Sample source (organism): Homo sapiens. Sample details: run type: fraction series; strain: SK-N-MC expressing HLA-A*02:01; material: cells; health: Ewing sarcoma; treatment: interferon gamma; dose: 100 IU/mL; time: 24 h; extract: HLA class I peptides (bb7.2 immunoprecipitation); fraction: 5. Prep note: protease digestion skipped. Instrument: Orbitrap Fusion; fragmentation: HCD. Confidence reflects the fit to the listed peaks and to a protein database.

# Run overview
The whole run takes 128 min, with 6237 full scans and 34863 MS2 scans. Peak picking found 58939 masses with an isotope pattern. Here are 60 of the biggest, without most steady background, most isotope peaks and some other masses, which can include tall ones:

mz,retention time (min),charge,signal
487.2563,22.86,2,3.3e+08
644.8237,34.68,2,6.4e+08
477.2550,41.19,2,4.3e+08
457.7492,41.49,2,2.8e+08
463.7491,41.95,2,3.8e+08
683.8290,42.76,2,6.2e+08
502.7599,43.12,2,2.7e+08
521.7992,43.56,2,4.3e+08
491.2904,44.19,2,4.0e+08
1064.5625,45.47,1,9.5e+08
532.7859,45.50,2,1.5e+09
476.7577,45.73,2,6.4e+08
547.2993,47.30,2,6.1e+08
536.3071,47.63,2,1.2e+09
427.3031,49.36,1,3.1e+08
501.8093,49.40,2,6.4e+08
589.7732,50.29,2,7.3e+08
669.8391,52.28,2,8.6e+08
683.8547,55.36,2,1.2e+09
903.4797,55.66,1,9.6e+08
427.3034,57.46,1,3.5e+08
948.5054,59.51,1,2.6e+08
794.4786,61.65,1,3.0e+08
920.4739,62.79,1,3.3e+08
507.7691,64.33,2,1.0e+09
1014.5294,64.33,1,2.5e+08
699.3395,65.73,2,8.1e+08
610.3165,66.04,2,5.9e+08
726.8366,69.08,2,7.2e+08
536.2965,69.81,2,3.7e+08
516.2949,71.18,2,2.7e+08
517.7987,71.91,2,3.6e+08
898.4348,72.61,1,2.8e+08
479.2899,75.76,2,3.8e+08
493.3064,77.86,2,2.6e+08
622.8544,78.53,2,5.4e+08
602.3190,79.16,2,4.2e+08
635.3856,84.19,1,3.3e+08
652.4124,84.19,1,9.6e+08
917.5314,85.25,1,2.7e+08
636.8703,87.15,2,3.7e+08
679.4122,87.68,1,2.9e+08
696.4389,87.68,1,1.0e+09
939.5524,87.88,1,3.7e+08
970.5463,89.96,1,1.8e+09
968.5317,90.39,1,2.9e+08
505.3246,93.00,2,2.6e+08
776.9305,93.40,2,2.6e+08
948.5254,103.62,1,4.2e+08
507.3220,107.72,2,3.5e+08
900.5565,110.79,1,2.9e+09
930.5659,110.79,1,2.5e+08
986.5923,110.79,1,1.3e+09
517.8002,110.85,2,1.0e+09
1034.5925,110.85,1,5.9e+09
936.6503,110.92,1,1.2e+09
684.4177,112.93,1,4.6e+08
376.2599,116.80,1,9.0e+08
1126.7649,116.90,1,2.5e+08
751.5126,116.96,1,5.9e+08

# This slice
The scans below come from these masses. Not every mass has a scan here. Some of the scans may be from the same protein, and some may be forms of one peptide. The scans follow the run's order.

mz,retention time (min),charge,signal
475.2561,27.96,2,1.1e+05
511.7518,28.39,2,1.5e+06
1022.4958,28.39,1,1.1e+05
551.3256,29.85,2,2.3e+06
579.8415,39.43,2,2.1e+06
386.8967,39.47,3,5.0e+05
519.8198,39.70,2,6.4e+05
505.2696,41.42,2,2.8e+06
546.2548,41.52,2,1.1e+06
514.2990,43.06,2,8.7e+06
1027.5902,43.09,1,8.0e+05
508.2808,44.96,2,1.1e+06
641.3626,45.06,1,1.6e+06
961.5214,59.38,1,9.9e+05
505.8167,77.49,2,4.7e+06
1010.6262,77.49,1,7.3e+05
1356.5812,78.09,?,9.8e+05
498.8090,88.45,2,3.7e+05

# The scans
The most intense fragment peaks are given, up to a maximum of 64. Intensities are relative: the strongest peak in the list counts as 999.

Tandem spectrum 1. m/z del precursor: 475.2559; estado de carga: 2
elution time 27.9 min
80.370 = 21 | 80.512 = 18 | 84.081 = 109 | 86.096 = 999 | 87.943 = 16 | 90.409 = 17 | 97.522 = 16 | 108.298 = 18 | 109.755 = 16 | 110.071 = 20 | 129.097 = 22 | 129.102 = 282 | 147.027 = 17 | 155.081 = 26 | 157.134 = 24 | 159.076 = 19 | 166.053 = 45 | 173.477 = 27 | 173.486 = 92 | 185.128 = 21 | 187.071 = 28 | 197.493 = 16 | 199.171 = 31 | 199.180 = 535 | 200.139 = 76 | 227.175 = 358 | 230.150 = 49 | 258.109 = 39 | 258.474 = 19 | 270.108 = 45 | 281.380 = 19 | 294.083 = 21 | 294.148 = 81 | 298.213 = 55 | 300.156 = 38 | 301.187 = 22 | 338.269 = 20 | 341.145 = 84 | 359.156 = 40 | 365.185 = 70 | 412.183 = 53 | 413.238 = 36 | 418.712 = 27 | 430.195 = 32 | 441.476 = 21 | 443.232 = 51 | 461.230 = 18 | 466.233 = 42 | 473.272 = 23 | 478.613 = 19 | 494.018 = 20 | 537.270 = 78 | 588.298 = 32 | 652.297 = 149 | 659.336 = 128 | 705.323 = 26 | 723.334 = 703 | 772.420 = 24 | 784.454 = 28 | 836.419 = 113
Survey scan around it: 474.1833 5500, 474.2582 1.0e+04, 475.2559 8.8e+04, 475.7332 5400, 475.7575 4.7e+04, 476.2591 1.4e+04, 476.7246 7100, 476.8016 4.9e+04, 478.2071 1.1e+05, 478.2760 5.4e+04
Call: ILADATAKM[Oxidation]
Estimated probability: 99%
Source protein: Talin-1 (TLN1, Q9Y490)
Marked peaks:
* 86.096 = Imm-L/I
* 723.334 = y7
* 199.180 = a2
* 227.175 = b2
* 652.297 = y6
* 659.336 = y7-CH4SO
* 836.419 = y8
* 84.081 = Imm-K-NH3
* 294.148 = y2
* 537.270 = y5
* 200.139 = int. AK
* 365.185 = y3
* 298.213 = b3
* 230.150 = y2-CH4SO
* 166.053 = y1
* 466.233 = y4
* 359.156 = int. ADAT
* 258.109 = int. ADA
* 300.156 = int. LAD
* 413.238 = b4
* 588.298 = y6-CH4SO
* 784.454 = b8
* 187.071 = int. AD
* 418.712 = y8++
* 705.323 = y7-H2O
* 772.420 = y8-CH4SO
* 157.134 = int. LA-CO
* 473.272 = y5-CH4SO
* 301.187 = y3-CH4SO
* 185.128 = int. LA
* 159.076 = int. AD-CO

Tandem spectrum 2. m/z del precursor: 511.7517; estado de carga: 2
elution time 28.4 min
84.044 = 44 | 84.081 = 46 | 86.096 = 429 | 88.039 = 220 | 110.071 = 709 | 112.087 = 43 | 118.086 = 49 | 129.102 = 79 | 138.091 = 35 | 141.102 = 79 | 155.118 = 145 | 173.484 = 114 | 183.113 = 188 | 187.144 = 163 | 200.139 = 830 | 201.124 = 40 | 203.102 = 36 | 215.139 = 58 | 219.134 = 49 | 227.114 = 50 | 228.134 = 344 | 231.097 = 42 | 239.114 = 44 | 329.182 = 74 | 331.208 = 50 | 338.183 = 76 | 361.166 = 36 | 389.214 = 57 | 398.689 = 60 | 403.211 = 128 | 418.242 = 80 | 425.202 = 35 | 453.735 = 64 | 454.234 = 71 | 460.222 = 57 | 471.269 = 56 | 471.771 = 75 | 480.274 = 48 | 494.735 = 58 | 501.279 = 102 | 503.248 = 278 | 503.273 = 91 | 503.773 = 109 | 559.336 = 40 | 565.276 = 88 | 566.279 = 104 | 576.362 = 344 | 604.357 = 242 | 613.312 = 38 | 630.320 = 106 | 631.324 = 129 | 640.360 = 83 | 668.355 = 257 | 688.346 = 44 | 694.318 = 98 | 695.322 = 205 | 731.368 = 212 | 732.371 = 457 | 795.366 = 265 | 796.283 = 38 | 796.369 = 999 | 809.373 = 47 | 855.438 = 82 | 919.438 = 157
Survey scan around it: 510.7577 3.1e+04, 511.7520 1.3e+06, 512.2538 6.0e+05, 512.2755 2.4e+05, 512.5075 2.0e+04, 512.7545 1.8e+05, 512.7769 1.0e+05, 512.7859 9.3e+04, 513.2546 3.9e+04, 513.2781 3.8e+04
Call: NLTEM[Oxidation]SRGV
Estimated probability: 99%
Source protein: Talin-1 (TLN1, Q9Y490)
Marked peaks:
* 200.139 = a2
* 86.096 = Imm-L/I
* 228.134 = b2
* 795.366 = y7
* 731.368 = y7-CH4SO
* 630.320 = y6-CH4SO
* 501.279 = y5-CH4SO
* 694.318 = y6
* 565.276 = y5
* 418.242 = y4
* 329.182 = b3
* 331.208 = y3
* 118.086 = y1
* 84.044 = Imm-E-H2O
* 112.087 = Imm-R-NH3

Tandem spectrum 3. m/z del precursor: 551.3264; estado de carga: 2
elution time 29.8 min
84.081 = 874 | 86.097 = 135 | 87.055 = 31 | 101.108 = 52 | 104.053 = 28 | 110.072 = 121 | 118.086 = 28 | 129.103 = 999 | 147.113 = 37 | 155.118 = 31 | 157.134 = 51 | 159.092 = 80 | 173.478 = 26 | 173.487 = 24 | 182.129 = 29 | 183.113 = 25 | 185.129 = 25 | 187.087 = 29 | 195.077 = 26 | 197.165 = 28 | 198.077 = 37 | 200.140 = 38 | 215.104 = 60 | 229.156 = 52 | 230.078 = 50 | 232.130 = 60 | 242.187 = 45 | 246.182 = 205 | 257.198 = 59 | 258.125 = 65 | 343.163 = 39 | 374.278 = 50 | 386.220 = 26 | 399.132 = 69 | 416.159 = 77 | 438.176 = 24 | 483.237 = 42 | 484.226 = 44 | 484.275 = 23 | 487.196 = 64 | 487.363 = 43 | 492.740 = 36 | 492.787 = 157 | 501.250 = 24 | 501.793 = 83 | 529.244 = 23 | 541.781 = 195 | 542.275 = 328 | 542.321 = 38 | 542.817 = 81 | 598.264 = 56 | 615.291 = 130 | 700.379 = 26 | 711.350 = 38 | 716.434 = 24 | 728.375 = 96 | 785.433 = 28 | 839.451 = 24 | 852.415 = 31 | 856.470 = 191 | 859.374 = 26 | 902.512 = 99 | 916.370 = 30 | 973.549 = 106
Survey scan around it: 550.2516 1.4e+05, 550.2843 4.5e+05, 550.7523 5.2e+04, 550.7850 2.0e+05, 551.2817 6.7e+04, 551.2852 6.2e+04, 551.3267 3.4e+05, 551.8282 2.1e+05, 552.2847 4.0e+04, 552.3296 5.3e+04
Call: KAWNDIKKV
Estimated probability: 99%
Source protein: Large ribosomal subunit protein uL4 (RPL4, P36578)
Marked peaks:
* 84.081 = Imm-K-NH3
* 246.182 = y2
* 856.470 = b7
* 492.787 = b8++
* 86.097 = Imm-L/I
* 615.291 = b5
* 973.549 = y8
* 902.512 = y7
* 728.375 = b6
* 542.817 = prec-NH3++
* 159.092 = Imm-W
* 416.159 = int. WND
* 487.196 = int. AWND
* 598.264 = b5-NH3
* 101.108 = a1
* 229.156 = y2-NH3
* 374.278 = y3
* 487.363 = y4
* 483.237 = b4-NH3
* 343.163 = int. NDI
* 542.321 = prec-H2O++
* 200.140 = b2
* 711.350 = b6-NH3
* 87.055 = Imm-N
* 182.129 = b2-H2O
* 118.086 = y1
* 386.220 = b3
* 700.379 = a6
* 183.113 = b2-NH3
* 716.434 = y6
* 839.451 = b7-NH3
* 484.275 = b8-NH3++
* 529.244 = int. WNDI

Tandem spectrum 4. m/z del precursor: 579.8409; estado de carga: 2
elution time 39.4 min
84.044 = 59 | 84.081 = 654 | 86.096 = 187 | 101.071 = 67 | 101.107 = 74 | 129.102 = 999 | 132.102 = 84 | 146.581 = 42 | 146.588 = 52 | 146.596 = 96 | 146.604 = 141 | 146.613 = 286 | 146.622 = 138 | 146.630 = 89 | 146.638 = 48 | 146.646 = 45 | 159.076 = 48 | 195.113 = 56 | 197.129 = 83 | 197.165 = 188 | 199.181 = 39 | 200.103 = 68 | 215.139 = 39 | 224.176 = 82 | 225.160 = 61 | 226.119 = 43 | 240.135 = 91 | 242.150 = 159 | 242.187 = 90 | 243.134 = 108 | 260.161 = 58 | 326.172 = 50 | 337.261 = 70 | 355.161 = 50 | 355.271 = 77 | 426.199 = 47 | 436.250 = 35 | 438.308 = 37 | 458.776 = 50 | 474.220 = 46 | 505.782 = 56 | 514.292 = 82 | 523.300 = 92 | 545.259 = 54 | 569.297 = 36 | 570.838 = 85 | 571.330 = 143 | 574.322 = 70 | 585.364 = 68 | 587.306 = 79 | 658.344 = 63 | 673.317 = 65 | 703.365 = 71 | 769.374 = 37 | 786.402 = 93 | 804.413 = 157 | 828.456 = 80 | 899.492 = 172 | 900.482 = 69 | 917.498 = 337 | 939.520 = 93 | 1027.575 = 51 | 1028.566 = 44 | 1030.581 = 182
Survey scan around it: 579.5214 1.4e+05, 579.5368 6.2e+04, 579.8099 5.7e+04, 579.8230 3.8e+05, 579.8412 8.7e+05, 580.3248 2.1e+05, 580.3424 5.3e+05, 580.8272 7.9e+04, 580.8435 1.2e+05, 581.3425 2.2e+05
Call: KLLTEKDAQI
Estimated probability: 99%
Source protein: Nuclear mitotic apparatus protein 1 (NUMA1, Q14980)
Marked peaks:
* 84.081 = Imm-K-NH3
* 917.498 = y8
* 86.096 = Imm-L/I
* 1030.581 = y9
* 899.492 = y8-H2O
* 242.150 = y2-H2O
* 804.413 = y7
* 571.330 = prec-NH3++
* 243.134 = y2-NH3
* 786.402 = y7-H2O
* 242.187 = b2
* 570.838 = prec-H2O++
* 132.102 = y1
* 224.176 = b2-H2O
* 514.292 = b9++
* 355.271 = b3
* 101.107 = a1
* 703.365 = y6
* 337.261 = b3-H2O
* 574.322 = y5
* 585.364 = b5
* 101.071 = Imm-Q
* 225.160 = b2-NH3
* 84.044 = Imm-E-H2O
* 260.161 = y2
* 505.782 = b9-NH3++
* 1027.575 = b9
* 474.220 = int. TEKD
* 438.308 = b4-H2O

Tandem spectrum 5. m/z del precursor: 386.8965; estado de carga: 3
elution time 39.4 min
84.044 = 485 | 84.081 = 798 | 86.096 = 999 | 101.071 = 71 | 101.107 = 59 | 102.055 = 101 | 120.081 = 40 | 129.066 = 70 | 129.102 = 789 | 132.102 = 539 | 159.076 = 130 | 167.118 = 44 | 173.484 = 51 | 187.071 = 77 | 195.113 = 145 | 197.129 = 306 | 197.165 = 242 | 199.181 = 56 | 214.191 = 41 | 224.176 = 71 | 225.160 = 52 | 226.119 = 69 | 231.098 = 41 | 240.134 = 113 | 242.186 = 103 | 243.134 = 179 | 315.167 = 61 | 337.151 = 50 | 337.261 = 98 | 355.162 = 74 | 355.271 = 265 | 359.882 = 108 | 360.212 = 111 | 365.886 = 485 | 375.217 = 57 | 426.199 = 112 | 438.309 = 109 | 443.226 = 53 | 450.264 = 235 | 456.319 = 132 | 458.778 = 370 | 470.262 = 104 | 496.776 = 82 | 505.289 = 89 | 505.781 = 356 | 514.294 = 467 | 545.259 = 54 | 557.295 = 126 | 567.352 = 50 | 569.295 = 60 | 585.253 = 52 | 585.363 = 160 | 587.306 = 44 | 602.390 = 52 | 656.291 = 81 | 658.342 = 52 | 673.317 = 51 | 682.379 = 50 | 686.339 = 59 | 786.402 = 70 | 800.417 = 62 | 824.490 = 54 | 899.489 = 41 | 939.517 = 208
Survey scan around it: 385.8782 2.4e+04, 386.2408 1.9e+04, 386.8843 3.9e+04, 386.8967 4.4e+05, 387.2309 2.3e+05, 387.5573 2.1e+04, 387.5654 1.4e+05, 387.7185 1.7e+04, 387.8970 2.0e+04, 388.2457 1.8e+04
Same neutral mass as scan 4, in a different charge state and at about the same time. Shared peaks include that scan's b2, b3, b5, b9++ and y1.
Call: KLLTEKDAQI
Estimated probability: 99%
Source protein: Nuclear mitotic apparatus protein 1 (NUMA1, Q14980)
Marked peaks:
* 86.096 = Imm-L/I
* 84.081 = Imm-K-NH3
* 132.102 = y1
* 84.044 = Imm-E-H2O
* 514.294 = b9++
* 505.781 = b9-NH3++
* 355.271 = b3
* 450.264 = b8++
* 243.134 = y2-NH3
* 585.363 = b5
* 456.319 = b4
* 159.076 = int. DA-CO
* 557.295 = y5-NH3
* 438.309 = b4-H2O
* 242.186 = b2
* 102.055 = Imm-E
* 337.261 = b3-H2O
* 505.289 = b9-H2O++
* 187.071 = int. DA
* 101.071 = Imm-Q
* 224.176 = b2-H2O
* 786.402 = y7-H2O
* 315.167 = int. KDA
* 686.339 = y6-NH3
* 101.107 = a1
* 443.226 = int. KDAQ
* 225.160 = b2-NH3
* 567.352 = b5-H2O
* 214.191 = a2
* 899.489 = y8-H2O
* 231.098 = int. TE

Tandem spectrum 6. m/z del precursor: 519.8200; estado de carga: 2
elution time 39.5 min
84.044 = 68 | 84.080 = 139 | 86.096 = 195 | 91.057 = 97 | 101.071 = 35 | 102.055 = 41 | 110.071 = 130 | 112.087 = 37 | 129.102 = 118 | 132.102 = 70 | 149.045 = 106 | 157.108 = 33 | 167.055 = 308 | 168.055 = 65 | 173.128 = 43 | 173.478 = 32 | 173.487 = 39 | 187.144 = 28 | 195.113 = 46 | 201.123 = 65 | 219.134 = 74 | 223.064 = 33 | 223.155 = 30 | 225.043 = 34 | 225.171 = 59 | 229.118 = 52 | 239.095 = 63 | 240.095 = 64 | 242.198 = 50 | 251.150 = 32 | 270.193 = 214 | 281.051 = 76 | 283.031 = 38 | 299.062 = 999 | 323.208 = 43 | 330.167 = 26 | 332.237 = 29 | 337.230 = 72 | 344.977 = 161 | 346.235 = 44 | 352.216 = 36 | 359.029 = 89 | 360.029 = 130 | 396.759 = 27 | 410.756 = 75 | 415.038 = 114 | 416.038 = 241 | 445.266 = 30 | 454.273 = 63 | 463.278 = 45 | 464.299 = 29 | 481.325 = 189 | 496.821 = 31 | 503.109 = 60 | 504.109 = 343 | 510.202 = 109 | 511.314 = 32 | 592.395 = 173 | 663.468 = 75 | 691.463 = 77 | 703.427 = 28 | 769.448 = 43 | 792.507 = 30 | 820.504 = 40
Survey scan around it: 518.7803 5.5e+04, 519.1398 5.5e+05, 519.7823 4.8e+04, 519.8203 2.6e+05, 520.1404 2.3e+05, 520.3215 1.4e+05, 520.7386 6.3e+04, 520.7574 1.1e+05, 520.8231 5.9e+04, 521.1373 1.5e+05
Call: RLPPKVESL
Estimated probability: 99%
Source protein: Nuclear mitotic apparatus protein 1 (NUMA1, Q14980)
Marked peaks:
* 270.193 = b2
* 86.096 = Imm-L/I
* 592.395 = b5
* 84.080 = Imm-K-NH3
* 691.463 = b6
* 410.756 = b7++
* 663.468 = a6
* 219.134 = y2
* 337.230 = b6-H2O++
* 132.102 = y1
* 84.044 = Imm-E-H2O
* 201.123 = y2-H2O
* 454.273 = b8++
* 242.198 = a2
* 346.235 = b6++
* 769.448 = y7
* 323.208 = int. PPK
* 102.055 = Imm-E
* 820.504 = b7
* 112.087 = Imm-R-NH3
* 792.507 = a7
* 445.266 = b8-H2O++
* 464.299 = b4
* 330.167 = y3-H2O

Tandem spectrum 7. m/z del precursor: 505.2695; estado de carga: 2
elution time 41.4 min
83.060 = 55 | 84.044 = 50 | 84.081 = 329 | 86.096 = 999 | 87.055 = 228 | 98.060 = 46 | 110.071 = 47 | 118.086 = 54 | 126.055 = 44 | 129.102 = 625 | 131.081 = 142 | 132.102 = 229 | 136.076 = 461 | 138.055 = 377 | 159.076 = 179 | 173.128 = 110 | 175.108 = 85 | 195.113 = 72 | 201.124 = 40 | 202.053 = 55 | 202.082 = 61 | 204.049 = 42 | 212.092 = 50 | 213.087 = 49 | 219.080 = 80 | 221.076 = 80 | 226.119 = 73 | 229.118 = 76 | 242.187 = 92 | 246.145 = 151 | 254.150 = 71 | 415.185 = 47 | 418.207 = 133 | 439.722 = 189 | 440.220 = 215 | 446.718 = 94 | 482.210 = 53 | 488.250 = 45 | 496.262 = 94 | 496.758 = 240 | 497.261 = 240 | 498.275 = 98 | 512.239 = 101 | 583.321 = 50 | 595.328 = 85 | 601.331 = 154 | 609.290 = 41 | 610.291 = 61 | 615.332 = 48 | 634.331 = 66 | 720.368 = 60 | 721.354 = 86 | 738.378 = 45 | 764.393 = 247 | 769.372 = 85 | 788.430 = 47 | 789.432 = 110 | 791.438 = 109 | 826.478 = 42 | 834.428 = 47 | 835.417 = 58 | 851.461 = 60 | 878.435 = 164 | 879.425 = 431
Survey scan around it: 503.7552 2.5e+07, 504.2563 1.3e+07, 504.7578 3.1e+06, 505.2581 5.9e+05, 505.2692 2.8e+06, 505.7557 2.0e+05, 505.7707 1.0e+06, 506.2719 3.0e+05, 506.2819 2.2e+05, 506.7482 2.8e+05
Call: ASLKSNYNL
Estimated probability: 99%
Source protein: Large ribosomal subunit protein uL4 (RPL4, P36578)
Marked peaks:
* 86.096 = Imm-L/I
* 136.076 = Imm-Y
* 84.081 = Imm-K-NH3
* 764.393 = b7
* 496.758 = prec-NH3++
* 497.261 = prec-NH3++ isotope
* 132.102 = y1
* 87.055 = Imm-N
* 439.722 = b8++
* 159.076 = b2
* 878.435 = b8
* 601.331 = b6
* 246.145 = y2
* 131.081 = a2
* 173.128 = int. SL-CO
* 496.262 = prec-H2O++
* 242.187 = int. LK
* 721.354 = y6-NH3
* 229.118 = y2-NH3
* 254.150 = b3-H2O
* 202.082 = int. SN
* 720.368 = y6-H2O
* 851.461 = y7
* 583.321 = b6-H2O
* 834.428 = y7-NH3
* 738.378 = y6
* 201.124 = int. SL

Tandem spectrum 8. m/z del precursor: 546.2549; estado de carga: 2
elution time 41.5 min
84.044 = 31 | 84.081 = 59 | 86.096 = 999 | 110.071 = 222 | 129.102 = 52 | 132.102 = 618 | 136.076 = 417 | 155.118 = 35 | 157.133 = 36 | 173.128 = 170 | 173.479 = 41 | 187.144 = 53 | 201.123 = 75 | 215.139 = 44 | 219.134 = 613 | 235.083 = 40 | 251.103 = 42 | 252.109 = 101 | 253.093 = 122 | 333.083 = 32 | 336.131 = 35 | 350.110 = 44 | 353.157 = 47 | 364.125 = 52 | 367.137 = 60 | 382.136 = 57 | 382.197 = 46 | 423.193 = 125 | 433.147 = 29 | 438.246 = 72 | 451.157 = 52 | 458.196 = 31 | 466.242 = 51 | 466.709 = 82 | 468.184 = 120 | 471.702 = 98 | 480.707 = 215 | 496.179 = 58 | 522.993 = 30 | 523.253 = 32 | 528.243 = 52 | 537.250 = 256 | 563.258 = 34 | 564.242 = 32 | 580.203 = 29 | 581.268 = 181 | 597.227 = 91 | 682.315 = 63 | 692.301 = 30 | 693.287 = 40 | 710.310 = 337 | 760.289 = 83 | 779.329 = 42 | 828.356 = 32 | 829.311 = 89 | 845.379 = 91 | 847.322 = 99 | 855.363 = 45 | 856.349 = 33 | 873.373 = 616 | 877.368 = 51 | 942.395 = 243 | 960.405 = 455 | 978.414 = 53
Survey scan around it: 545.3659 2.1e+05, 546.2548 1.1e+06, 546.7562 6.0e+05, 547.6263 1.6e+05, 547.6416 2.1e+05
Call: ITNHDEYSL
Estimated probability: 99%
Source protein: Talin-1 (TLN1, Q9Y490)
Marked peaks:
* 86.096 = Imm-L/I
* 132.102 = y1
* 873.373 = b7
* 219.134 = y2
* 960.405 = b8
* 136.076 = Imm-Y
* 710.310 = b6
* 537.250 = prec-H2O++
* 942.395 = b8-H2O
* 110.071 = Imm-H
* 480.707 = b8++
* 581.268 = b5
* 253.093 = int. HD
* 468.184 = int. TNHD
* 252.109 = int. NH
* 471.702 = b8-H2O++
* 845.379 = a7
* 201.123 = y2-H2O
* 438.246 = a4
* 682.315 = a6
* 367.137 = int. NHD
* 496.179 = int. NHDE
* 382.136 = int. HDE
* 187.144 = a2
* 978.414 = y8
* 364.125 = int. HDE-H2O
* 466.242 = b4
* 877.368 = y7
* 353.157 = int. TNH
* 382.197 = y3
* 855.363 = b7-H2O
* 215.139 = b2
* 251.103 = int. YS
* 693.287 = b6-NH3
* 563.258 = b5-H2O
* 856.349 = b7-NH3
* 564.242 = b5-NH3
* 84.044 = Imm-E-H2O
* 692.301 = b6-H2O

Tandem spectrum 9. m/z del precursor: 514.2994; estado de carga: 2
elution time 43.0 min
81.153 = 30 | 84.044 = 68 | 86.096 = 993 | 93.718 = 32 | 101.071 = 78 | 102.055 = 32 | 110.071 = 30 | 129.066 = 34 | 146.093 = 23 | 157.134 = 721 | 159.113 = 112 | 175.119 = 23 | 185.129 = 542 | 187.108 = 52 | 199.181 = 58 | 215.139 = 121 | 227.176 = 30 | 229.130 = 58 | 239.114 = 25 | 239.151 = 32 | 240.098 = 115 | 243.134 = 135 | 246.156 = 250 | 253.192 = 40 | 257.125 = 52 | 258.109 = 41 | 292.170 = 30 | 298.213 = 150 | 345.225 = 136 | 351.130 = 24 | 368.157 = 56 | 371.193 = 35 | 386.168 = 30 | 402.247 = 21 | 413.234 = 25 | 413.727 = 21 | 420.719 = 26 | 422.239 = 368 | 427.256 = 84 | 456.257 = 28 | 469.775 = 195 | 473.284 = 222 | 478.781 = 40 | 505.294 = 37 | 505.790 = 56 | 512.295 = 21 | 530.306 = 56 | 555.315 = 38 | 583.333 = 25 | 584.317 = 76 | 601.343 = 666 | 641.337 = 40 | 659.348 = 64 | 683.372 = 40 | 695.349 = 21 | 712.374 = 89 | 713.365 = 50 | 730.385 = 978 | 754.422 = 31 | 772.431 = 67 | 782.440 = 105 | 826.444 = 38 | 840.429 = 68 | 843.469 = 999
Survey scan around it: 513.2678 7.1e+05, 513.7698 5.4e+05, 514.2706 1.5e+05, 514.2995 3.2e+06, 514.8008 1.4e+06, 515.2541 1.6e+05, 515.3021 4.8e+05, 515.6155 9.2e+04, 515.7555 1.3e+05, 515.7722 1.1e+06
Call: ALLEQQVRA
Estimated probability: 99%
Source protein: Protein max (MAX, P61244)
Marked peaks:
* 843.469 = y7
* 86.096 = Imm-L/I
* 730.385 = y6
* 157.134 = a2
* 601.343 = y5
* 185.129 = b2
* 422.239 = y7++
* 246.156 = y2
* 473.284 = y4
* 469.775 = b8++
* 298.213 = b3
* 345.225 = y3
* 243.134 = int. LE
* 215.139 = int. LE-CO
* 240.098 = int. EQ-H2O
* 782.440 = b7
* 712.374 = y6-H2O
* 427.256 = b4
* 101.071 = Imm-Q
* 584.317 = y5-NH3
* 84.044 = Imm-E-H2O
* 199.181 = int. LL-CO
* 229.130 = y2-NH3
* 505.790 = prec-NH3++
* 368.157 = int. EQQ-H2O
* 257.125 = int. QQ
* 713.365 = y6-NH3
* 258.109 = int. EQ
* 683.372 = b6
* 478.781 = y8++
* 826.444 = y7-NH3
* 555.315 = b5
* 505.294 = prec-H2O++
* 371.193 = int. LEQ
* 102.055 = Imm-E
* 386.168 = int. EQQ
* 227.176 = int. LL
* 456.257 = y4-NH3
* 413.234 = y7-H2O++
* 512.295 = int. QQVR
* 413.727 = y7-NH3++

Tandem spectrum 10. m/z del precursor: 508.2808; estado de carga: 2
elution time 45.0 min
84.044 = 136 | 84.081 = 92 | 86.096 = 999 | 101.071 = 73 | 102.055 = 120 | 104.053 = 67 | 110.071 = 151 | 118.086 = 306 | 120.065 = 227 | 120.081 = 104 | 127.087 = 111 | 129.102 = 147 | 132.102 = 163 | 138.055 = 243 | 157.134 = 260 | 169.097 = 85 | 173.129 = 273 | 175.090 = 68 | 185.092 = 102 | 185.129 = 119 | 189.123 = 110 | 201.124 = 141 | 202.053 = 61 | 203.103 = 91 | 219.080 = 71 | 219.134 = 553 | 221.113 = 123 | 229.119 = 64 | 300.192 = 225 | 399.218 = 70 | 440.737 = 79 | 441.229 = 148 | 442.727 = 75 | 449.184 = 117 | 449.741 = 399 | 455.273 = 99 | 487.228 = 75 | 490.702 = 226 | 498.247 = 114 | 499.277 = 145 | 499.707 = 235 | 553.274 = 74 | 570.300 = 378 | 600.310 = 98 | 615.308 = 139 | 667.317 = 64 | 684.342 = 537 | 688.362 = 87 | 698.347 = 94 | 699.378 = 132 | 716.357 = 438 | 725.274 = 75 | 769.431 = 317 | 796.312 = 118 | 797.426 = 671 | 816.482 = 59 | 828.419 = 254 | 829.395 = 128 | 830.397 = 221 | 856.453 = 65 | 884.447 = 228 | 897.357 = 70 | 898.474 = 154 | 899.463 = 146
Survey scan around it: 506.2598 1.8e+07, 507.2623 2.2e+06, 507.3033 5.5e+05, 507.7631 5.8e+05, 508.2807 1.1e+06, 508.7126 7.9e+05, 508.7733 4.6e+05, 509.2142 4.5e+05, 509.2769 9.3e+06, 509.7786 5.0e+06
Call: RLGQDNITV
Estimated probability: 99%
Source protein: RNA polymerase II elongation factor ELL2 (ELL2, O00472)
Marked peaks:
* 86.096 = Imm-L/I
* 797.426 = b7
* 219.134 = y2
* 684.342 = b6
* 449.741 = b8++
* 570.300 = b5
* 769.431 = a7
* 118.086 = y1
* 898.474 = b8
* 441.229 = b8-NH3++
* 499.277 = prec-H2O++
* 201.124 = y2-H2O
* 84.044 = Imm-Q-NH3
* 455.273 = b4
* 440.737 = b8-H2O++
* 553.274 = b5-NH3
* 101.071 = Imm-Q
* 399.218 = b7++
* 667.317 = b6-NH3

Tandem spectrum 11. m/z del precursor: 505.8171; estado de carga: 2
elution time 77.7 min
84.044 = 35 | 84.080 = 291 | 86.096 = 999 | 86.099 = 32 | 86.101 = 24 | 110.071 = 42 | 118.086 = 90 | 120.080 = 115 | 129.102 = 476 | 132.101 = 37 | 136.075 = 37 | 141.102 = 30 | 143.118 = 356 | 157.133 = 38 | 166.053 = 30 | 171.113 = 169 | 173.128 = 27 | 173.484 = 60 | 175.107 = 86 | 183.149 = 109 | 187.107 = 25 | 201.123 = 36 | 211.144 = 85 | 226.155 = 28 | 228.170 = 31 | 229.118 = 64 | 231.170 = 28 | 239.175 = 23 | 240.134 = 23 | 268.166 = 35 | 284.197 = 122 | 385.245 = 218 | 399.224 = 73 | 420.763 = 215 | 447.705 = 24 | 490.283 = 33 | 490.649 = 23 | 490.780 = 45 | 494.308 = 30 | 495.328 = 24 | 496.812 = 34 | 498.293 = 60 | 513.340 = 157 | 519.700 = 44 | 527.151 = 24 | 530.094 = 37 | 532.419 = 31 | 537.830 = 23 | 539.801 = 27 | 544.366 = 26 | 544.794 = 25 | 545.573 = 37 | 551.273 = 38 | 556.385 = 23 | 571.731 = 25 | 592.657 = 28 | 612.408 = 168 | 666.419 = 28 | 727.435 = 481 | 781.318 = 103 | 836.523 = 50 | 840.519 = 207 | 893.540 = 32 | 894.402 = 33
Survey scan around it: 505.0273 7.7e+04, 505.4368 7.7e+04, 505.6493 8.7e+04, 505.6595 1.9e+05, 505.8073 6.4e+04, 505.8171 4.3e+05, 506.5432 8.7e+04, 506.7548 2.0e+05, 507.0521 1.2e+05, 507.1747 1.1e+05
Call: GLIDVKPLGV
Estimated probability: 99%
Source protein: Ubiquitin-like domain-containing CTD phosphatase 1 (UBLCP1, Q8WVY7)
Marked peaks:
* 86.096 = Imm-L/I
* 727.435 = y7
* 143.118 = a2
* 84.080 = Imm-K-NH3
* 385.245 = y4
* 420.763 = y8++
* 840.519 = y8
* 171.113 = b2
* 612.408 = y6
* 513.340 = y5
* 284.197 = b3
* 183.149 = int. PL-CO
* 118.086 = y1
* 175.107 = y2
* 211.144 = int. PL
* 399.224 = b4
* 229.118 = int. ID
* 498.293 = b5
* 836.523 = b8
* 201.123 = int. ID-CO
* 268.166 = int. PLG
* 496.812 = prec-H2O++
* 893.540 = b9
* 228.170 = int. VK
* 226.155 = int. KP

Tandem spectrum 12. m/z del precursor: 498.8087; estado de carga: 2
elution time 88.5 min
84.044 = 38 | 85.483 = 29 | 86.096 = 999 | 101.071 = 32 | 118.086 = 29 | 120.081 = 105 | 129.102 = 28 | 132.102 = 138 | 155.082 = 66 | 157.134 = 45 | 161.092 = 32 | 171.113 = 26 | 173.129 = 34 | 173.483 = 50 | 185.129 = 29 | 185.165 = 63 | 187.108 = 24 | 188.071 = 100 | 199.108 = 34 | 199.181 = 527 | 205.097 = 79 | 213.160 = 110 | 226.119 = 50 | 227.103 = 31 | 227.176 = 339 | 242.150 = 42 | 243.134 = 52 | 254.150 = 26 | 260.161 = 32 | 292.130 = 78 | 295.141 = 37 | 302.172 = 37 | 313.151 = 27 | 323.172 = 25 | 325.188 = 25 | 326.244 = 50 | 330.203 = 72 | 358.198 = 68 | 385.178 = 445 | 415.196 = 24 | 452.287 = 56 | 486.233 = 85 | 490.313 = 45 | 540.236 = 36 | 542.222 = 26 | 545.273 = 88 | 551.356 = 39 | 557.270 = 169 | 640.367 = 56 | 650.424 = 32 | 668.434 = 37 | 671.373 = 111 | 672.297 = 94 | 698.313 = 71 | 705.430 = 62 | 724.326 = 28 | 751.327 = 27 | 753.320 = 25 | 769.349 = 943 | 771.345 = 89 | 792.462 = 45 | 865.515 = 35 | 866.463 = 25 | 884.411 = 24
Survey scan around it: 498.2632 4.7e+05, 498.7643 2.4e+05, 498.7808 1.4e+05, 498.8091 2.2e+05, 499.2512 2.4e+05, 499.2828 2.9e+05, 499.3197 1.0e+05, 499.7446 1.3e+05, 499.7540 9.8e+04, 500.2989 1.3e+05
Call: VLLGSPGLQL
Estimated probability: 40%
Other contenders: VLLPGASVQL, 30%
More than one peptide fits the precursor and some of the fragments.
Marked peaks (top candidate):
* 86.096 = Imm-L/I
* 132.102 = y1
* 671.373 = y7
* 213.160 = b2
* 185.165 = a2
* 452.287 = b5-H2O
* 243.134 = y2-NH3
* 326.244 = b3
* 242.150 = y2-H2O
* 84.044 = Imm-Q-NH3
* 865.515 = b9
* 260.161 = y2
* 101.071 = Imm-Q

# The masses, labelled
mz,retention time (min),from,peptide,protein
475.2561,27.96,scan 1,ILADATAKM[Oxidation],TLN1
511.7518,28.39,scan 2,NLTEM[Oxidation]SRGV,TLN1
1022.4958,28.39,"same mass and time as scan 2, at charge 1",NLTEM[Oxidation]SRGV,TLN1
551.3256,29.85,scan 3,KAWNDIKKV,RPL4
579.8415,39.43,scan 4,KLLTEKDAQI,NUMA1
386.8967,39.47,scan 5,KLLTEKDAQI,NUMA1
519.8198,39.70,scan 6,RLPPKVESL,NUMA1
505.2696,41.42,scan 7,ASLKSNYNL,RPL4
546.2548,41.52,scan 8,ITNHDEYSL,TLN1
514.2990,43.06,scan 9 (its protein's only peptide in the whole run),ALLEQQVRA,MAX (rests on one peptide)
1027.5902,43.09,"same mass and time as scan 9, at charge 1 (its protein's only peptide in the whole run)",ALLEQQVRA,MAX (rests on one peptide)
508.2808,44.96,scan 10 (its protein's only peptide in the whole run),RLGQDNITV,ELL2 (rests on one peptide)
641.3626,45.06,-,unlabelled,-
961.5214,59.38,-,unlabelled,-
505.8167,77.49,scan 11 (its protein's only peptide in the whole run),GLIDVKPLGV,UBLCP1 (rests on one peptide)
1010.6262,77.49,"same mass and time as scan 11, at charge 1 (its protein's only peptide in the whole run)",GLIDVKPLGV,UBLCP1 (rests on one peptide)
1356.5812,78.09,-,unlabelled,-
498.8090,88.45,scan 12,VLLGSPGLQL (only a guess),-

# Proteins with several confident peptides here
- Scans 1, 2 and 8: 3 peptides of Talin-1 (TLN1, Q9Y490). These scans cover residues 121-129, 583-591 and 862-870 of its 2541 residues.
- Scans 3 and 7: 2 peptides of Large ribosomal subunit protein uL4 (RPL4, P36578). These scans cover residues 175-183 and 271-279 of its 427 residues.
- Scans 4, 5 and 6: 2 peptides of Nuclear mitotic apparatus protein 1 (NUMA1, Q14980). These scans cover residues 242-251 and 1762-1770 of its 2115 residues.